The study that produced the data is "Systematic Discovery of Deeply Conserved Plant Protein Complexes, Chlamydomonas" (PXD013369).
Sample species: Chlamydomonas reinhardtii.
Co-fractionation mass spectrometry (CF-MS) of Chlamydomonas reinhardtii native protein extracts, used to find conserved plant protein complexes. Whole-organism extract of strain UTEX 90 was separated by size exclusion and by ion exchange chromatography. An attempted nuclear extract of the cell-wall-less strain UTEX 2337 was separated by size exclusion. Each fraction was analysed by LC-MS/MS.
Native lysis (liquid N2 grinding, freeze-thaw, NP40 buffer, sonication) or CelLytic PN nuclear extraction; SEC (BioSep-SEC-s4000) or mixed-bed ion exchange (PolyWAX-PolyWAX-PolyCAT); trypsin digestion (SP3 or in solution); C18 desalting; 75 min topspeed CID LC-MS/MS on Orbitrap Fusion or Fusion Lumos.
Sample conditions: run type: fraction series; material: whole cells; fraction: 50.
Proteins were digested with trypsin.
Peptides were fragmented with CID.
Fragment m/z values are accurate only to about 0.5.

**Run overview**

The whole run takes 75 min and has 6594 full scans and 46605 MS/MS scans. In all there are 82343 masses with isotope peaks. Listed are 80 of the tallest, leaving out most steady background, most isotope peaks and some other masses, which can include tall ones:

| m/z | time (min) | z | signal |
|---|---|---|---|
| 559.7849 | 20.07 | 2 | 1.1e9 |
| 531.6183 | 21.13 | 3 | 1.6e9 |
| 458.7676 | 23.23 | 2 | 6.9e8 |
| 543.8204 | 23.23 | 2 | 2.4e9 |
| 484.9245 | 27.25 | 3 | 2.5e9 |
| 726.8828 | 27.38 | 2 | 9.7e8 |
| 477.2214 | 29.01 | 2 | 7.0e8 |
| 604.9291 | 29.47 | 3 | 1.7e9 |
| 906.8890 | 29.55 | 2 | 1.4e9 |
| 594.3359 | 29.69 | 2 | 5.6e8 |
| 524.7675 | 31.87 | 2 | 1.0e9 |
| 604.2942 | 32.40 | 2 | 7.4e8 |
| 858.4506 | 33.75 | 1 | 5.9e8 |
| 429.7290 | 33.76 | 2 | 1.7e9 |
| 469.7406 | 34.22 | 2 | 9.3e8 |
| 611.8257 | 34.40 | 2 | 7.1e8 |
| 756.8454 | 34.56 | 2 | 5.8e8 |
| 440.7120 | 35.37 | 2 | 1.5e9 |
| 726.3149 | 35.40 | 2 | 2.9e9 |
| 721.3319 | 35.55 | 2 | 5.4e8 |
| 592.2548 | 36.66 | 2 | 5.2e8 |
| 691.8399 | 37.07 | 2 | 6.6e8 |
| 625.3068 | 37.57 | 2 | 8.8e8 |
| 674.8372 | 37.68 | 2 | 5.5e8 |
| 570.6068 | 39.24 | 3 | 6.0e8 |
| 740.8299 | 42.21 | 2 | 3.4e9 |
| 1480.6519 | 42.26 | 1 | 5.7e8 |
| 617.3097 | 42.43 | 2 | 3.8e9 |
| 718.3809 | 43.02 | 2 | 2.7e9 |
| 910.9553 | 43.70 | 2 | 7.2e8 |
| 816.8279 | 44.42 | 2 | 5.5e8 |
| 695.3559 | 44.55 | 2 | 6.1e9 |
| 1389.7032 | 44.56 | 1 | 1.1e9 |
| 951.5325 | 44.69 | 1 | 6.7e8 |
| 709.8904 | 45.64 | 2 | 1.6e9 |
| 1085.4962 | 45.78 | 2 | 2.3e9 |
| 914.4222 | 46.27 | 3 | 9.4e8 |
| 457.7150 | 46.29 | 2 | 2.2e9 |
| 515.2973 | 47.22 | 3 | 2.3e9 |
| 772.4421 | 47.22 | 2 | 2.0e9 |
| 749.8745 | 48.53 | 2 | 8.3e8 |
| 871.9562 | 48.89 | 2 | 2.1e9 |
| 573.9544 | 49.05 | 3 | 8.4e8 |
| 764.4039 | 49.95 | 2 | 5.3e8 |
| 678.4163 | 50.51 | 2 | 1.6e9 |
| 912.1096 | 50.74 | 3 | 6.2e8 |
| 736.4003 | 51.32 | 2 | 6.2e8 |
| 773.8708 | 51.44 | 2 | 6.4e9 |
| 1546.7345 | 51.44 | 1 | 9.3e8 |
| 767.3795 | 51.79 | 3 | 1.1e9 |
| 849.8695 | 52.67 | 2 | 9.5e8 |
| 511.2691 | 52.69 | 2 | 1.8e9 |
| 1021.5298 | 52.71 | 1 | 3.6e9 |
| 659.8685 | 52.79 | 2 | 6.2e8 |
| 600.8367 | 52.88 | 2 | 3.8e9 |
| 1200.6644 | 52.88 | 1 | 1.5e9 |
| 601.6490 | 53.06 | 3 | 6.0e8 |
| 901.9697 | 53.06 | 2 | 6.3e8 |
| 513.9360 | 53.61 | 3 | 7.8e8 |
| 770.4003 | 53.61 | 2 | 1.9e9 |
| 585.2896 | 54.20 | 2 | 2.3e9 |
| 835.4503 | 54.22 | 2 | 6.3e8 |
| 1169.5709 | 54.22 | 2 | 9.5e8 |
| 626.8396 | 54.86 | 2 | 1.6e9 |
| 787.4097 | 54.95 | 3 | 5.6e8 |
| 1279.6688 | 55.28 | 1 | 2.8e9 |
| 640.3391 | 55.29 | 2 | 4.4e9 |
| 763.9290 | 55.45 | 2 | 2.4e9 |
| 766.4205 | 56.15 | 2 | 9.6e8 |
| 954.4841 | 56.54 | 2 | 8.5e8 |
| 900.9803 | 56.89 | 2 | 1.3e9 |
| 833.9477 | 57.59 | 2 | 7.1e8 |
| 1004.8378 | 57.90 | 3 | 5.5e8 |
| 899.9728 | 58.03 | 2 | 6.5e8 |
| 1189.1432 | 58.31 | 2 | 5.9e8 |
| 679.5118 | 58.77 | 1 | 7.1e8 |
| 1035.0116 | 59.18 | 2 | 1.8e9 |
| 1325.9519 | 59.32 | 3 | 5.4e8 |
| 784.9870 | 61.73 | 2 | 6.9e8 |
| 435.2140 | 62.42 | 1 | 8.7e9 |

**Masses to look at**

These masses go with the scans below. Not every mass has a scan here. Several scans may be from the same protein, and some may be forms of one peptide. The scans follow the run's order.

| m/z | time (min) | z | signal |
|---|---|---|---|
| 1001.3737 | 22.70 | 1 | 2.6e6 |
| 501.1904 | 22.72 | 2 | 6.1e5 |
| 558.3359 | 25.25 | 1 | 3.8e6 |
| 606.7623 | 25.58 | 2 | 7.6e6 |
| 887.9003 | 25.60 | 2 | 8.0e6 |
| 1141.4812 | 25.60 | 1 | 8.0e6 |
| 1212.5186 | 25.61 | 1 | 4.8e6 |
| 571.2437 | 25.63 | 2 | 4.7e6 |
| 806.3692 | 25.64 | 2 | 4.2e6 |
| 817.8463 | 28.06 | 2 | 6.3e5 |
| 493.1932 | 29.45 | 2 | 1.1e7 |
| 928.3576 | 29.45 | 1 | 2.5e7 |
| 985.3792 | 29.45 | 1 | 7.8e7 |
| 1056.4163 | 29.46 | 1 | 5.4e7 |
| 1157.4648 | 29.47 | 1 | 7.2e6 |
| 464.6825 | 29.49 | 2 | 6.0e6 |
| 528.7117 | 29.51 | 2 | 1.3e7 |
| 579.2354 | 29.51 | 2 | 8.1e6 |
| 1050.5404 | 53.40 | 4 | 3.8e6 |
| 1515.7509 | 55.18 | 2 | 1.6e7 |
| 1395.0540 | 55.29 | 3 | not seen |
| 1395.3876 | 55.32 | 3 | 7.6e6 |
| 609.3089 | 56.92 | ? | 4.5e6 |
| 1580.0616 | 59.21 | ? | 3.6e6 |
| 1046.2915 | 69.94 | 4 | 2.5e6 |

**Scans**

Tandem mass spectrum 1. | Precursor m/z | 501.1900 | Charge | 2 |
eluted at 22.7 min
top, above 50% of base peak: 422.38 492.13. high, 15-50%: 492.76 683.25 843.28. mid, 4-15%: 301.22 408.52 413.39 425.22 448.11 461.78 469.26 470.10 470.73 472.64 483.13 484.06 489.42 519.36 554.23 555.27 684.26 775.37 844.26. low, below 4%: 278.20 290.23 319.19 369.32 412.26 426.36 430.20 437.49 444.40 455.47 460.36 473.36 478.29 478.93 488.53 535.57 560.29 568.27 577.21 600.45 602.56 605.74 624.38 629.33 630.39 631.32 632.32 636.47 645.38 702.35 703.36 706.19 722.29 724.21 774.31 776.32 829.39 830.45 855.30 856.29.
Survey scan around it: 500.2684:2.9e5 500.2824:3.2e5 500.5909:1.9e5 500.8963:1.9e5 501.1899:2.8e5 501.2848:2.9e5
Putative peptide: GTC(cam)EEM(ox)MK
Match confidence: confident
From: Ribulose bisphosphate carboxylase large chain (rbcL, P00877)
Annotation:
278.20 → y2
319.19 → b3
422.38 → y6(2+)
425.22 → y3
426.36 → y3 13C
430.20 → b4-H2O
448.11 → b4
492.13 → parent-H2O(2+)
554.23 → y4
555.27 → y4 13C
577.21 → b5
683.25 → y5
684.26 → y5 13C
706.19 → b6-H2O
724.21 → b6
843.28 → y6
844.26 → y6 13C
855.30 → b7
856.29 → b7 13C

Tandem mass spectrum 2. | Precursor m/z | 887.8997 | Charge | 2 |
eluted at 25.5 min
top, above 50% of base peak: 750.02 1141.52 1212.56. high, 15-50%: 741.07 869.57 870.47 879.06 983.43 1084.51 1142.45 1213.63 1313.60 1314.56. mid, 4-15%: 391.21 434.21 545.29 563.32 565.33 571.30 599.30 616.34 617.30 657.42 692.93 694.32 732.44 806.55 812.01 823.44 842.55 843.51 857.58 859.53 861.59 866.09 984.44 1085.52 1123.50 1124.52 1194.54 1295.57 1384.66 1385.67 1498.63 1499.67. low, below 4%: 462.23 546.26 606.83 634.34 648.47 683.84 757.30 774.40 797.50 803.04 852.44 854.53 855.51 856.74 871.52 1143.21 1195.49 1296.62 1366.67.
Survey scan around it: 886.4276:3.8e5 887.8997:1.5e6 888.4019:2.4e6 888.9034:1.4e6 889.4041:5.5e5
Putative peptide: YLNATAGTC(cam)EEMMKR
Match confidence: confident
From: Ribulose bisphosphate carboxylase large chain (rbcL, P00877)
Annotation:
391.21 → b3
462.23 → b4
545.29 → b5-H2O
563.32 → b5
565.33 → y4
571.30 → y9(2+)
606.83 → y10(2+)
616.34 → b6-H2O
634.34 → b6
657.42 → y11(2+)
692.93 → y12(2+)
694.32 → y5
741.07 → y13-H2O(2+)
750.02 → y13(2+)
774.40 → b8-H2O
806.55 → y14(2+)
823.44 → y6
879.06 → parent-H2O(2+)
983.43 → y7
984.44 → y7 13C
1084.51 → y8
1085.52 → y8 13C
1123.50 → y9-H2O
1141.52 → y9
1142.45 → y9 13C
1194.54 → y10-H2O
1212.56 → y10
1213.63 → y10 13C
1295.57 → y11-H2O
1313.60 → y11
1314.56 → y11 13C
1366.67 → y12-H2O
1384.66 → y12
1385.67 → y12 13C
1498.63 → y13
1499.67 → y13 13C

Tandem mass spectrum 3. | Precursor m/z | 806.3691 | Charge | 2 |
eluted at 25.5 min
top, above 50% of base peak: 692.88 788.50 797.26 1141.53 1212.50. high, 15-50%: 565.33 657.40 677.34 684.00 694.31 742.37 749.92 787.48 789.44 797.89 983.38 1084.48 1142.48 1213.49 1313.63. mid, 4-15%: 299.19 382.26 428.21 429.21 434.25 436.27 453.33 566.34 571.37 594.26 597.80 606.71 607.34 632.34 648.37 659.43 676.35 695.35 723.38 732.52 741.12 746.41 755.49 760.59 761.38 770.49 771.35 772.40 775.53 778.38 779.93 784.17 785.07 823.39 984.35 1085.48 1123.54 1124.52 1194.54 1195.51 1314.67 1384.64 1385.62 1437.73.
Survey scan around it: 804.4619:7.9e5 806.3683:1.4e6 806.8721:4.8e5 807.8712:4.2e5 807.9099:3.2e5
Relative to scan 2, the neutral mass is about 163.06 Da lighter. Shared peaks include scan 2's y9(2+), y10, y10(2+), y11, y11(2+), y12, y12(2+) and y13(2+). Moved by the same mass: that scan's b4 to 299.19 (b3 here).
Putative peptide: LNATAGTC(cam)EEMMKR
Match confidence: confident
From: Ribulose bisphosphate carboxylase large chain (rbcL, P00877)
Annotation:
299.19 → b3
382.26 → b4-H2O
434.25 → y3
453.33 → b5-H2O
565.33 → y4
566.34 → y4 13C
571.37 → y9(2+)
597.80 → y10-H2O(2+)
606.71 → y10(2+)
648.37 → y11-H2O(2+)
657.40 → y11(2+)
676.35 → y5-H2O
677.34 → y5-NH3
684.00 → y12-H2O(2+)
692.88 → y12(2+)
694.31 → y5
695.35 → y5 13C
749.92 → y13(2+)
761.38 → a8
771.35 → b8-H2O
797.26 → parent-H2O(2+)
823.39 → y6
983.38 → y7
984.35 → y7 13C
1084.48 → y8
1085.48 → y8 13C
1123.54 → y9-H2O
1141.53 → y9
1142.48 → y9 13C
1194.54 → y10-H2O
1212.50 → y10
1213.49 → y10 13C
1313.63 → y11
1314.67 → y11 13C
1384.64 → y12
1385.62 → y12 13C
1437.73 → b13

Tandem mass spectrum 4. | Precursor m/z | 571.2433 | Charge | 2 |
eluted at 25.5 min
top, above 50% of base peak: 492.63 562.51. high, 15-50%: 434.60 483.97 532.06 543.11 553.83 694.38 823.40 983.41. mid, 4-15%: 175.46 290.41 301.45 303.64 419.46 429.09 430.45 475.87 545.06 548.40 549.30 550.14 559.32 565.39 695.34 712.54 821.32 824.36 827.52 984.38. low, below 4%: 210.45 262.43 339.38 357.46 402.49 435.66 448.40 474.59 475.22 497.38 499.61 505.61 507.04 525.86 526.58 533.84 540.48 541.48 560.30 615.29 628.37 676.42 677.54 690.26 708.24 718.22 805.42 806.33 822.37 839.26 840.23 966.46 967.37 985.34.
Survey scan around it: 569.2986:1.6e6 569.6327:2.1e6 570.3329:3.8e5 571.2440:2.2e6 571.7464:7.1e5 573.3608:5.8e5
Relative to scan 3, the neutral mass is about 470.25 Da lighter. The two peak together, so the shorter may have broken off the longer in the ion source. The peaks in common include scan 3's y3, y4, y5, y6 and y7. Moved by the same mass: scan 3's b13 to 967.37 (b8 here).
Putative peptide: GTC(cam)EEMMKR
Match confidence: confident
From: Ribulose bisphosphate carboxylase large chain (rbcL, P00877)
Annotation:
434.60 → y3
435.66 → y3 13C
448.40 → b4
492.63 → y7(2+)
543.11 → y8(2+)
548.40 → y4-NH3
559.32 → b5-H2O
560.30 → b5-H2O 13C
562.51 → parent-H2O(2+)
565.39 → y4
676.42 → y5-H2O
690.26 → b6-H2O
694.38 → y5
695.34 → y5 13C
708.24 → b6
805.42 → y6-H2O
821.32 → b7-H2O
822.37 → b7-H2O 13C
823.40 → y6
824.36 → y6 13C
839.26 → b7
840.23 → b7 13C
966.46 → y7-NH3
967.37 → b8
983.41 → y7
984.38 → y7 13C

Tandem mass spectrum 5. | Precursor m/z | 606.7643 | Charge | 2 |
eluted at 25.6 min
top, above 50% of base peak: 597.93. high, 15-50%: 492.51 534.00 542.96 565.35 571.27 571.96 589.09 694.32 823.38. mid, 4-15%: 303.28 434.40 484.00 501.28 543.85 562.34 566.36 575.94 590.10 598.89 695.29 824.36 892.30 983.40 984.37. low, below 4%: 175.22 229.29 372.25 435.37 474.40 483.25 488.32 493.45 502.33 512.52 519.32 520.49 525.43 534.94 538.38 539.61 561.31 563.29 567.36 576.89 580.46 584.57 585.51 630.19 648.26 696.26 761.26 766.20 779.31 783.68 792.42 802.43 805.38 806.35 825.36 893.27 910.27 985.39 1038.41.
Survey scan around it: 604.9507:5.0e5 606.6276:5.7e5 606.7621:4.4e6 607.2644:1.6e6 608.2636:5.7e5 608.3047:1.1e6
Relative to scan 4, the neutral mass is about 71.04 Da heavier. The peaks in common include that scan's y3, y4, y5, y6, y7, y7(2+) and y8(2+). Shifted by that mass: scan 4's b4 to 519.32 (b5 here), b6 to 779.31 (b7 here), b7 to 910.27 (b8 here), b8 to 1038.41 (b9 here).
Putative peptide: AGTC(cam)EEMMKR
Match confidence: confident
From: Ribulose bisphosphate carboxylase large chain (rbcL, P00877)
Annotation:
175.22 → y1
303.28 → y2
372.25 → b4-H2O
434.40 → y3
435.37 → y3 13C
492.51 → y7(2+)
501.28 → b5-H2O
502.33 → b5-H2O 13C
519.32 → b5
542.96 → y8(2+)
562.34 → y9-H2O(2+)
565.35 → y4
566.36 → y4 13C
571.27 → y9(2+)
597.93 → parent-H2O(2+)
630.19 → b6-H2O
648.26 → b6
694.32 → y5
695.29 → y5 13C
761.26 → b7-H2O
779.31 → b7
805.38 → y6-H2O
823.38 → y6
824.36 → y6 13C
892.30 → b8-H2O
893.27 → b8-H2O 13C
910.27 → b8
983.40 → y7
984.37 → y7 13C
1038.41 → b9

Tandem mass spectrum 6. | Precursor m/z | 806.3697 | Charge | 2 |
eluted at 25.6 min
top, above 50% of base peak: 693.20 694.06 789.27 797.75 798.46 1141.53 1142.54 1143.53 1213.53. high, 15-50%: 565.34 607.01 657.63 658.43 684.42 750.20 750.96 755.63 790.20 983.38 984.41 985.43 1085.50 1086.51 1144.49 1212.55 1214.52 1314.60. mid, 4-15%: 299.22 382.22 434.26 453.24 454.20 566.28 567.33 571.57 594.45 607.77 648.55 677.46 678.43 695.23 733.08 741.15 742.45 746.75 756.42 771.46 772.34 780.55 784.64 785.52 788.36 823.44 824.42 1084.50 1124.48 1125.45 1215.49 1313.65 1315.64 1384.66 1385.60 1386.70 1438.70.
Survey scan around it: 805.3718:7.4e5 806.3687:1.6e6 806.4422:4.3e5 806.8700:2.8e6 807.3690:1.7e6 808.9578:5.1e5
Same precursor as scan 3 and at about the same time. The peaks in common include that scan's y9(2+), y10, y10(2+), y11, y11(2+), y12, y12(2+) and y13(2+).
Putative peptide: LNATAGTC(cam)EEMMKR
Match confidence: confident
From: Ribulose bisphosphate carboxylase large chain (rbcL, P00877)
Annotation:
299.22 → b3
382.22 → b4-H2O
434.26 → y3
453.24 → b5-H2O
565.34 → y4
571.57 → y9(2+)
607.01 → y10(2+)
657.63 → y11(2+)
693.20 → y12(2+)
750.20 → y13(2+)
771.46 → b8-H2O
789.27 → b8
790.20 → b8 13C
797.75 → parent-H2O(2+)
823.44 → y6
983.38 → y7
1084.50 → y8
1124.48 → y9-NH3
1125.45 → y9-NH3 13C
1141.53 → y9
1212.55 → y10
1313.65 → y11
1384.66 → y12

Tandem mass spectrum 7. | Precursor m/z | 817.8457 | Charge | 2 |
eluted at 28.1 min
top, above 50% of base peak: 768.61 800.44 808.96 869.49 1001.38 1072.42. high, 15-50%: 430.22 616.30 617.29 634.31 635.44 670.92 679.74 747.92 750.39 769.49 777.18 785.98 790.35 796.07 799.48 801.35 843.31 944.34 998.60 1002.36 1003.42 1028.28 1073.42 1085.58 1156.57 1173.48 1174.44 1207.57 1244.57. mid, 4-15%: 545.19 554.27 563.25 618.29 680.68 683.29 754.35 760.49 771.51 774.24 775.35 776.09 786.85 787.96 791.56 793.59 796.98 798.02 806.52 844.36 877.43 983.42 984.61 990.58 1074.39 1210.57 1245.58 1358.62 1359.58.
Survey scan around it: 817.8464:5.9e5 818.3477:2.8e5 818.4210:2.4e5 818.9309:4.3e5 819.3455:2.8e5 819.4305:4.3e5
Relative to scan 1, this peptide measures about 633.31 Da heavier. The peaks in common include that scan's y4, y5 and y6. Moved by the same mass: scan 1's b5 to 1210.57 (b11 here).
Putative peptide: YLNATAGTC(cam)EEM(ox)MK
Match confidence: tentative
Competing matches: YLNATAGTC(cam)EEMM(ox)K [tentative]
From: Ribulose bisphosphate carboxylase large chain (rbcL, P00877)
Annotation (first sequence):
545.19 → b5-H2O
554.27 → y4
563.25 → b5
616.30 → b6-H2O
634.31 → b6
679.74 → y12(2+)
683.29 → y5
775.35 → b8-NH3
808.96 → parent-H2O(2+)
843.31 → y6
844.36 → y6 13C
944.34 → y7
1001.38 → y8
1002.36 → y8 13C
1072.42 → y9
1073.42 → y9 13C
1173.48 → y10
1174.44 → y10 13C
1210.57 → b11
1244.57 → y11
1245.58 → y11 13C
1358.62 → y12
1359.58 → y12 13C

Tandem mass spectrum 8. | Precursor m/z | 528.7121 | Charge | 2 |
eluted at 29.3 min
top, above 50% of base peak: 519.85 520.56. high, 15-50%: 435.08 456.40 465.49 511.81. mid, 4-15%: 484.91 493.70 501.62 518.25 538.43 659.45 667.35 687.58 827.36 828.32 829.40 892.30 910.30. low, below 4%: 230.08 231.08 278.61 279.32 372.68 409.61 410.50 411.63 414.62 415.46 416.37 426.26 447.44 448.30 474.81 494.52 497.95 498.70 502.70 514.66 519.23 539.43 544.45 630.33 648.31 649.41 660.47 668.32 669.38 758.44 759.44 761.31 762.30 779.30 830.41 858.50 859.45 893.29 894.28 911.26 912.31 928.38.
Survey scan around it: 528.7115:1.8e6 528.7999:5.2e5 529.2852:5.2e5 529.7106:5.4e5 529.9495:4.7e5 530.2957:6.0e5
Against scan 5, the neutral mass is about 156.10 Da lighter. Recurring here: scan 5's b7. Shifted by that mass: scan 5's y5 to 538.43 (y4 here), y6 to 667.35 (y5 here), y7 to 827.36 (y6 here).
Putative peptide: AGTC(cam)EEMMK
Match confidence: confident
From: Ribulose bisphosphate carboxylase large chain (rbcL, P00877)
Annotation:
519.85 → parent-H2O(2+)
520.56 → parent-NH3(2+)
538.43 → y4
539.43 → y4 13C
630.33 → b6-H2O
667.35 → y5
668.32 → y5 13C
761.31 → b7-H2O
762.30 → b7-H2O 13C
779.30 → b7
827.36 → y6
828.32 → y6 13C
892.30 → b8-H2O
893.29 → b8-H2O 13C
928.38 → y7

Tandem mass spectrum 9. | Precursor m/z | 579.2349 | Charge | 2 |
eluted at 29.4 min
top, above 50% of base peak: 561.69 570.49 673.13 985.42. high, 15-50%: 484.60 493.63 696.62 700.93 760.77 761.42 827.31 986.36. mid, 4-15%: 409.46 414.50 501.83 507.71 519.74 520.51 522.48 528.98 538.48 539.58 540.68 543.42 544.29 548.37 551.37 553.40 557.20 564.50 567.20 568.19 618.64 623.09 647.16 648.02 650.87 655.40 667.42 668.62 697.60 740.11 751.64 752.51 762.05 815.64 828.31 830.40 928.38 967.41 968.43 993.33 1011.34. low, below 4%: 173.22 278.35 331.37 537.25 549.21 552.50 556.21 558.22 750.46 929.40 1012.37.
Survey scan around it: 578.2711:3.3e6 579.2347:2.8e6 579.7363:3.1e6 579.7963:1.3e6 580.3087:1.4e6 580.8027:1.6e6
Compared with scan 8, the neutral mass is about 101.05 Da heavier. The two peak together, so the shorter may have broken off the longer in the ion source. The peaks in common include that scan's y5, y6 and y7.
Putative peptide: TAGTC(cam)EEMMK
Match confidence: confident
From: Ribulose bisphosphate carboxylase large chain (rbcL, P00877)
Annotation:
173.22 → b2
278.35 → y2
331.37 → b4
493.63 → y8(2+)
519.74 → y9-H2O(2+)
528.98 → y9(2+)
570.49 → parent-H2O(2+)
667.42 → y5
827.31 → y6
828.31 → y6 13C
928.38 → y7
929.40 → y7 13C
967.41 → y8-H2O
985.42 → y8
986.36 → y8 13C
993.33 → b9-H2O
1011.34 → b9
1012.37 → b9 13C

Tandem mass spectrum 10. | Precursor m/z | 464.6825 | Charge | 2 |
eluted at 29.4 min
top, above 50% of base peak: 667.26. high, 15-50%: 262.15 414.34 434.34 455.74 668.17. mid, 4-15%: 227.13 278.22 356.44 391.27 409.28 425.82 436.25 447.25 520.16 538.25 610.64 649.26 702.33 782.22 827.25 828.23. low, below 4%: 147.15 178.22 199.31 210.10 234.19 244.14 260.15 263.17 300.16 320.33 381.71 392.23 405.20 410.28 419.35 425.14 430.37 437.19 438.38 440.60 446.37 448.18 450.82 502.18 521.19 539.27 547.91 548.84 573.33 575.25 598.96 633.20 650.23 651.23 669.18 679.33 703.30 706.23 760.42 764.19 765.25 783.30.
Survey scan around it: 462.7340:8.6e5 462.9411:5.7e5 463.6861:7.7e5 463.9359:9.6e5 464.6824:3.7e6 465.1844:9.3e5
Compared with scan 8, this peptide measures about 128.06 Da lighter. The two peak together, so the shorter may have broken off the longer in the ion source. Shared peaks include scan 8's y4, y5 and y6. Shifted by that mass: scan 8's b7 to 651.23 (b5 here).
Putative peptide: TC(cam)EEMMK
Match confidence: confident
From: Ribulose bisphosphate carboxylase large chain (rbcL, P00877)
Annotation:
234.19 → a2
262.15 → b2
278.22 → y2
409.28 → y3
410.28 → y3 13C
414.34 → y6(2+)
455.74 → parent-H2O(2+)
520.16 → b4
538.25 → y4
539.27 → y4 13C
633.20 → b5-H2O
649.26 → y5-H2O
651.23 → b5
667.26 → y5
668.17 → y5 13C
764.19 → b6-H2O
765.25 → b6-H2O 13C
782.22 → b6
783.30 → b6 13C
827.25 → y6
828.23 → y6 13C

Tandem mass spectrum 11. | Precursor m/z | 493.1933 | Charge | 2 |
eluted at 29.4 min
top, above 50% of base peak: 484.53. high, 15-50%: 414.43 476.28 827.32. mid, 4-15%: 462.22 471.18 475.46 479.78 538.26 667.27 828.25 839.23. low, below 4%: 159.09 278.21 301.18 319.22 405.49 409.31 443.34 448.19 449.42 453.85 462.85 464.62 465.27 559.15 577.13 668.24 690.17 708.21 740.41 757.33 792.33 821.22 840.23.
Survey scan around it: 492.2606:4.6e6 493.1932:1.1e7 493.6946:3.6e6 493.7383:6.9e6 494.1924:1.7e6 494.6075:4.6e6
Against scan 1, the neutral mass is about 15.99 Da lighter. Recurring here: scan 1's b4 and y2. Shifted by that mass: that scan's b6 to 708.21, b7 to 839.23, y3 to 409.31, y4 to 538.26, y5 to 667.27.
Putative peptide: GTC(cam)EEMMK
Match confidence: confident
From: Ribulose bisphosphate carboxylase large chain (rbcL, P00877)
Annotation:
159.09 → b2
278.21 → y2
301.18 → b3-H2O
409.31 → y3
414.43 → y6(2+)
448.19 → b4
484.53 → parent-H2O(2+)
538.26 → y4
559.15 → b5-H2O
667.27 → y5
668.24 → y5 13C
708.21 → b6
827.32 → y6
828.25 → y6 13C
839.23 → b7
840.23 → b7 13C

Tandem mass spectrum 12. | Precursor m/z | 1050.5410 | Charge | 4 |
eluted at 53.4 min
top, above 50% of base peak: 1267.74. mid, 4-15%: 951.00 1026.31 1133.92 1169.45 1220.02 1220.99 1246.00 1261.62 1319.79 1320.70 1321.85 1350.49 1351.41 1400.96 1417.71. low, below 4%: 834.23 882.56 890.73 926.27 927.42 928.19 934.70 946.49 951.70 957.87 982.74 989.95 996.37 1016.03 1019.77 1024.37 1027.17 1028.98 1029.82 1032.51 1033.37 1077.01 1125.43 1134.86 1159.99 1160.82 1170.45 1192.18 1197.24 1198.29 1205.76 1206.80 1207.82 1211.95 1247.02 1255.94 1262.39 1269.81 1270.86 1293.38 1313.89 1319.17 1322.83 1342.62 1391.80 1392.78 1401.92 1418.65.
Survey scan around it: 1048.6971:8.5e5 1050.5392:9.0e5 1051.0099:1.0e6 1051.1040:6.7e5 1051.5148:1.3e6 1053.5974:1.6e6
Putative peptide: ELGVPIIM(ox)HDYLTGGFTANTSLAIYC(cam)RDNGLLLHIHR with an M+2 precursor
Match confidence: tentative
Competing matches: ELGVPIIM(ox)HDYLTGGFTANTSLAIYC(cam)RDN(deam)GLLLHIHR with an M+1 precursor [doubtful]
From: Ribulose bisphosphate carboxylase large chain (rbcL, P00877)
Annotation (first sequence):
1220.02 → y21(2+)
1321.85 → y23(2+)

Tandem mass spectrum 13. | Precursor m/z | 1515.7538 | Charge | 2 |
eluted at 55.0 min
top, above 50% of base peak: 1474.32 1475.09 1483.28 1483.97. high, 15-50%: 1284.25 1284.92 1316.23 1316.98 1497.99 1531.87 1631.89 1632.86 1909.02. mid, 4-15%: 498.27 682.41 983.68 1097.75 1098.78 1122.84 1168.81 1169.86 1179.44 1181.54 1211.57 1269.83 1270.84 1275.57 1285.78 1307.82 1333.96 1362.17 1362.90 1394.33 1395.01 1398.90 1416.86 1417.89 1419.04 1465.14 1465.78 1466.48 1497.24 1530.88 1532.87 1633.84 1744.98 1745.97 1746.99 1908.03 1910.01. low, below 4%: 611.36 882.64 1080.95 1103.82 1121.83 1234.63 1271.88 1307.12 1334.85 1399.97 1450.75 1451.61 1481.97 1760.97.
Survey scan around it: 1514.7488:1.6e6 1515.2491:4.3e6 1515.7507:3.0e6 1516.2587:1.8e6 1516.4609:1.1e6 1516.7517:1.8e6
Putative peptide: ELGVPIIM(ox)HDYLTGGFTAN(deam)TSLAIYC(cam)R with an M+1 precursor
Match confidence: tentative
Competing matches: ELGVPIIM(ox)HDYLTGGFTANTSLAIYC(cam)R with an M+2 precursor [doubtful]
From: Ribulose bisphosphate carboxylase large chain (rbcL, P00877)
Annotation (first sequence):
498.27 → y3
611.36 → y4
682.41 → y5
882.64 → y7
983.68 → y8
1103.82 → b10-H2O
1121.83 → b10
1169.86 → y10
1284.92 → b11
1285.78 → b11 13C
1316.23 → y23(2+)
1394.33 → y25(2+)
1417.89 → y12
1419.04 → y12 13C
1450.75 → y26(2+)
1475.09 → y13
1531.87 → y14
1532.87 → y14 13C
1632.86 → y15
1633.84 → y15 13C
1745.97 → y16
1746.99 → y16 13C
1909.02 → y17
1910.01 → y17 13C

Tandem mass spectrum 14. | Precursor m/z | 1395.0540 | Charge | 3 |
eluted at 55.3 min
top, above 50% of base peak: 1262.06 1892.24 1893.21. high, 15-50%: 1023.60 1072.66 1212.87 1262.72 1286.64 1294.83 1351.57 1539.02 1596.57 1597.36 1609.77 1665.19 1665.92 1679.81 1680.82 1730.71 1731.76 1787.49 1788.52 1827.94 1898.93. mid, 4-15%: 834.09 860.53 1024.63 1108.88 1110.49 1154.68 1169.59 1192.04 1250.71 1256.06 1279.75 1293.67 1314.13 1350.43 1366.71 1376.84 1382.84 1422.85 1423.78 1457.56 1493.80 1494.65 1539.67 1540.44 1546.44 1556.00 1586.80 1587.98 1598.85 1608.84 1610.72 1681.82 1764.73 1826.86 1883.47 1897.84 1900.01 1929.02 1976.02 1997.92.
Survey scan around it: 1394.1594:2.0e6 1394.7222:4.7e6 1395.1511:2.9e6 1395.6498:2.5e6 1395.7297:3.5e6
Putative peptide: ELGVPIIMHDYLTGGFTAN(deam)TSLAIYC(cam)RDNGLLLHIHR with an M+1 precursor
Match confidence: tentative
Competing matches: ELGVPIIMHDYLTGGFTANTSLAIYC(cam)RDN(deam)GLLLHIHR with an M+1 precursor [doubtful]; ELGVPIIMHDYLTGGFTANTSLAIYC(cam)RDNGLLLHIHR with an M+2 precursor [doubtful]
From: Ribulose bisphosphate carboxylase large chain (rbcL, P00877)
Annotation (first sequence):
834.09 → y13(2+)
1072.66 → y9
1169.59 → y20(2+) or y10-H2O
1192.04 → y31(3+)
1250.71 → b11-H2O
1262.06 → y33(3+)
1293.67 → y22(2+)
1457.56 → y26(2+)
1539.02 → y27(2+)
1556.00 → b28(2+)
1596.57 → b15 or y28(2+)
1665.19 → y29(2+)
1730.71 → y30(2+)
1787.49 → y31(2+)
1826.86 → b17-H2O
1883.47 → y33-H2O(2+)
1892.24 → y33(2+)

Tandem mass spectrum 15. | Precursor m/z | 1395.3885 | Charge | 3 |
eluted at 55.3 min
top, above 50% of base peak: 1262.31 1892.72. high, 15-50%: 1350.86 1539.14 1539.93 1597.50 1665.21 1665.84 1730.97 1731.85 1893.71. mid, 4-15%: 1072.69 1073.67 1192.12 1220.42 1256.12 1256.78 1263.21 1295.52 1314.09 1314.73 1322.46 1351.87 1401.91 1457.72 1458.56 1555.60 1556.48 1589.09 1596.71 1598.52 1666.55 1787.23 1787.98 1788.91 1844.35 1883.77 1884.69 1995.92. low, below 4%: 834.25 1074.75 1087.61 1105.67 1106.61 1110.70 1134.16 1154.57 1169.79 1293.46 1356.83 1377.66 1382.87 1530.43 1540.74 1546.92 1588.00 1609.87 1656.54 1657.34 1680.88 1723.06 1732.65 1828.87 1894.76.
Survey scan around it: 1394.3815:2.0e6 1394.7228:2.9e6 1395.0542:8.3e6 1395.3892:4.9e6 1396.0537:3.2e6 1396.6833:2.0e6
Putative peptide: ELGVPIIMHDYLTGGFTANTSLAIYC(cam)RDN(deam)GLLLHIHR with an M+2 precursor
Match confidence: tentative
Competing matches: ELGVPIIMHDYLTGGFTAN(deam)TSLAIYC(cam)RDNGLLLHIHR with an M+2 precursor [doubtful]
From: Ribulose bisphosphate carboxylase large chain (rbcL, P00877), if the peptide is right
Annotation (first sequence):
1087.61 → b10-H2O
1105.67 → b10
1106.61 → b10 13C
1134.16 → y19(2+)
1169.79 → y20(2+)
1220.42 → y21(2+)
1262.31 → y33(3+)
1322.46 → y23(2+)
1350.86 → y24(2+)
1457.72 → y26(2+)
1539.14 → y27(2+)
1596.71 → b15 or y28(2+)
1665.21 → y29(2+)
1730.97 → y30(2+)
1892.72 → y33(2+)

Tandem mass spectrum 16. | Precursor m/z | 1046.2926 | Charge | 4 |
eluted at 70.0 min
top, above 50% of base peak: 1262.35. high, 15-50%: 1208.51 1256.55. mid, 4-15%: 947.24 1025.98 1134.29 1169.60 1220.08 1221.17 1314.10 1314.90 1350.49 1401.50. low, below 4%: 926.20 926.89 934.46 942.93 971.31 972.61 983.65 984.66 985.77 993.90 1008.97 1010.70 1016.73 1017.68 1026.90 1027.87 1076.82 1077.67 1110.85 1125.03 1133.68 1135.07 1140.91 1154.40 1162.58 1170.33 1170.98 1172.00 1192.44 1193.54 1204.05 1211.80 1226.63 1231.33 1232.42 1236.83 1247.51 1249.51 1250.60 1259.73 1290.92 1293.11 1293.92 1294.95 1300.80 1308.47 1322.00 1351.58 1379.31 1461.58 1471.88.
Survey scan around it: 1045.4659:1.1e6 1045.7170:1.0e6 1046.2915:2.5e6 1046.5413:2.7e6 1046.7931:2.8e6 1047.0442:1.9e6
Putative peptide: ELGVPIIMHDYLTGGFTANTSLAIYC(cam)RDNGLLLHIHR with an M+1 precursor
Match confidence: leaning
Competing matches: ELGVPIIMHDYLTGGFTANTSLAIYC(cam)RDN(deam)GLLLHIHR [doubtful]; ELGVPIIMHDYLTGGFTAN(deam)TSLAIYC(cam)RDNGLLLHIHR [doubtful]
From: Ribulose bisphosphate carboxylase large chain (rbcL, P00877)
Annotation (first sequence):
1220.08 → y21(2+)
1314.10 → y35(3+)

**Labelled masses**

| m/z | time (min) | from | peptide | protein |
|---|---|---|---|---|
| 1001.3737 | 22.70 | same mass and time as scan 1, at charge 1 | GTC(cam)EEM(ox)MK | rbcL |
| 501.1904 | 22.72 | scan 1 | GTC(cam)EEM(ox)MK | rbcL |
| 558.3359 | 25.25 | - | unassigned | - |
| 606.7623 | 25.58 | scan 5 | AGTC(cam)EEMMKR | rbcL |
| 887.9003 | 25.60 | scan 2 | YLNATAGTC(cam)EEMMKR | rbcL |
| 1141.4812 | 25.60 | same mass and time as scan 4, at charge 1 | GTC(cam)EEMMKR | rbcL |
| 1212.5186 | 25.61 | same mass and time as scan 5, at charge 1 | AGTC(cam)EEMMKR | rbcL |
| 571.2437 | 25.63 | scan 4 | GTC(cam)EEMMKR | rbcL |
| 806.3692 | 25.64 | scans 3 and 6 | LNATAGTC(cam)EEMMKR | rbcL |
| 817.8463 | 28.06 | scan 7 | YLNATAGTC(cam)EEM(ox)MK (site uncertain) | rbcL |
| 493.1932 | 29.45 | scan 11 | GTC(cam)EEMMK | rbcL |
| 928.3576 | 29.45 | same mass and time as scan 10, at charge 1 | TC(cam)EEMMK | rbcL |
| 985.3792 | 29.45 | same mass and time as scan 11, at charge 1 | GTC(cam)EEMMK | rbcL |
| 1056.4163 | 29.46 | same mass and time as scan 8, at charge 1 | AGTC(cam)EEMMK | rbcL |
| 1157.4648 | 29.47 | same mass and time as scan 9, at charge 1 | TAGTC(cam)EEMMK | rbcL |
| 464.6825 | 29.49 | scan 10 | TC(cam)EEMMK | rbcL |
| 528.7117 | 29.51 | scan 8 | AGTC(cam)EEMMK | rbcL |
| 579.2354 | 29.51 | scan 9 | TAGTC(cam)EEMMK | rbcL |
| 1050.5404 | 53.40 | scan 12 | ELGVPIIM(ox)HDYLTGGFTANTSLAIYC(cam)RDNGLLLHIHR with an M+2 precursor (uncertain) | rbcL |
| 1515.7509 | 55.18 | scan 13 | ELGVPIIM(ox)HDYLTGGFTAN(deam)TSLAIYC(cam)R with an M+1 precursor (uncertain) | rbcL |
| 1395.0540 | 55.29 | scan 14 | ELGVPIIMHDYLTGGFTAN(deam)TSLAIYC(cam)RDNGLLLHIHR with an M+1 precursor (uncertain) | rbcL |
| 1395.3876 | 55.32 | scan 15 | ELGVPIIMHDYLTGGFTANTSLAIYC(cam)RDN(deam)GLLLHIHR with an M+2 precursor (uncertain) | rbcL, if the peptide is right |
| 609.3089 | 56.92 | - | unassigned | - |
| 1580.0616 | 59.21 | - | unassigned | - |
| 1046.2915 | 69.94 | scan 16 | ELGVPIIMHDYLTGGFTANTSLAIYC(cam)RDNGLLLHIHR with an M+1 precursor (uncertain) | rbcL |

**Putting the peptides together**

- Scans 1, 2, 3, 4, 5, 6, 7, 8, 9, 10, 11, 12, 13, 14 and 16: 11 peptides of Ribulose bisphosphate carboxylase large chain (rbcL, P00877). These scans cover residues 239-253 and 259-295 of its 475 residues. Scan 15 may belong here too.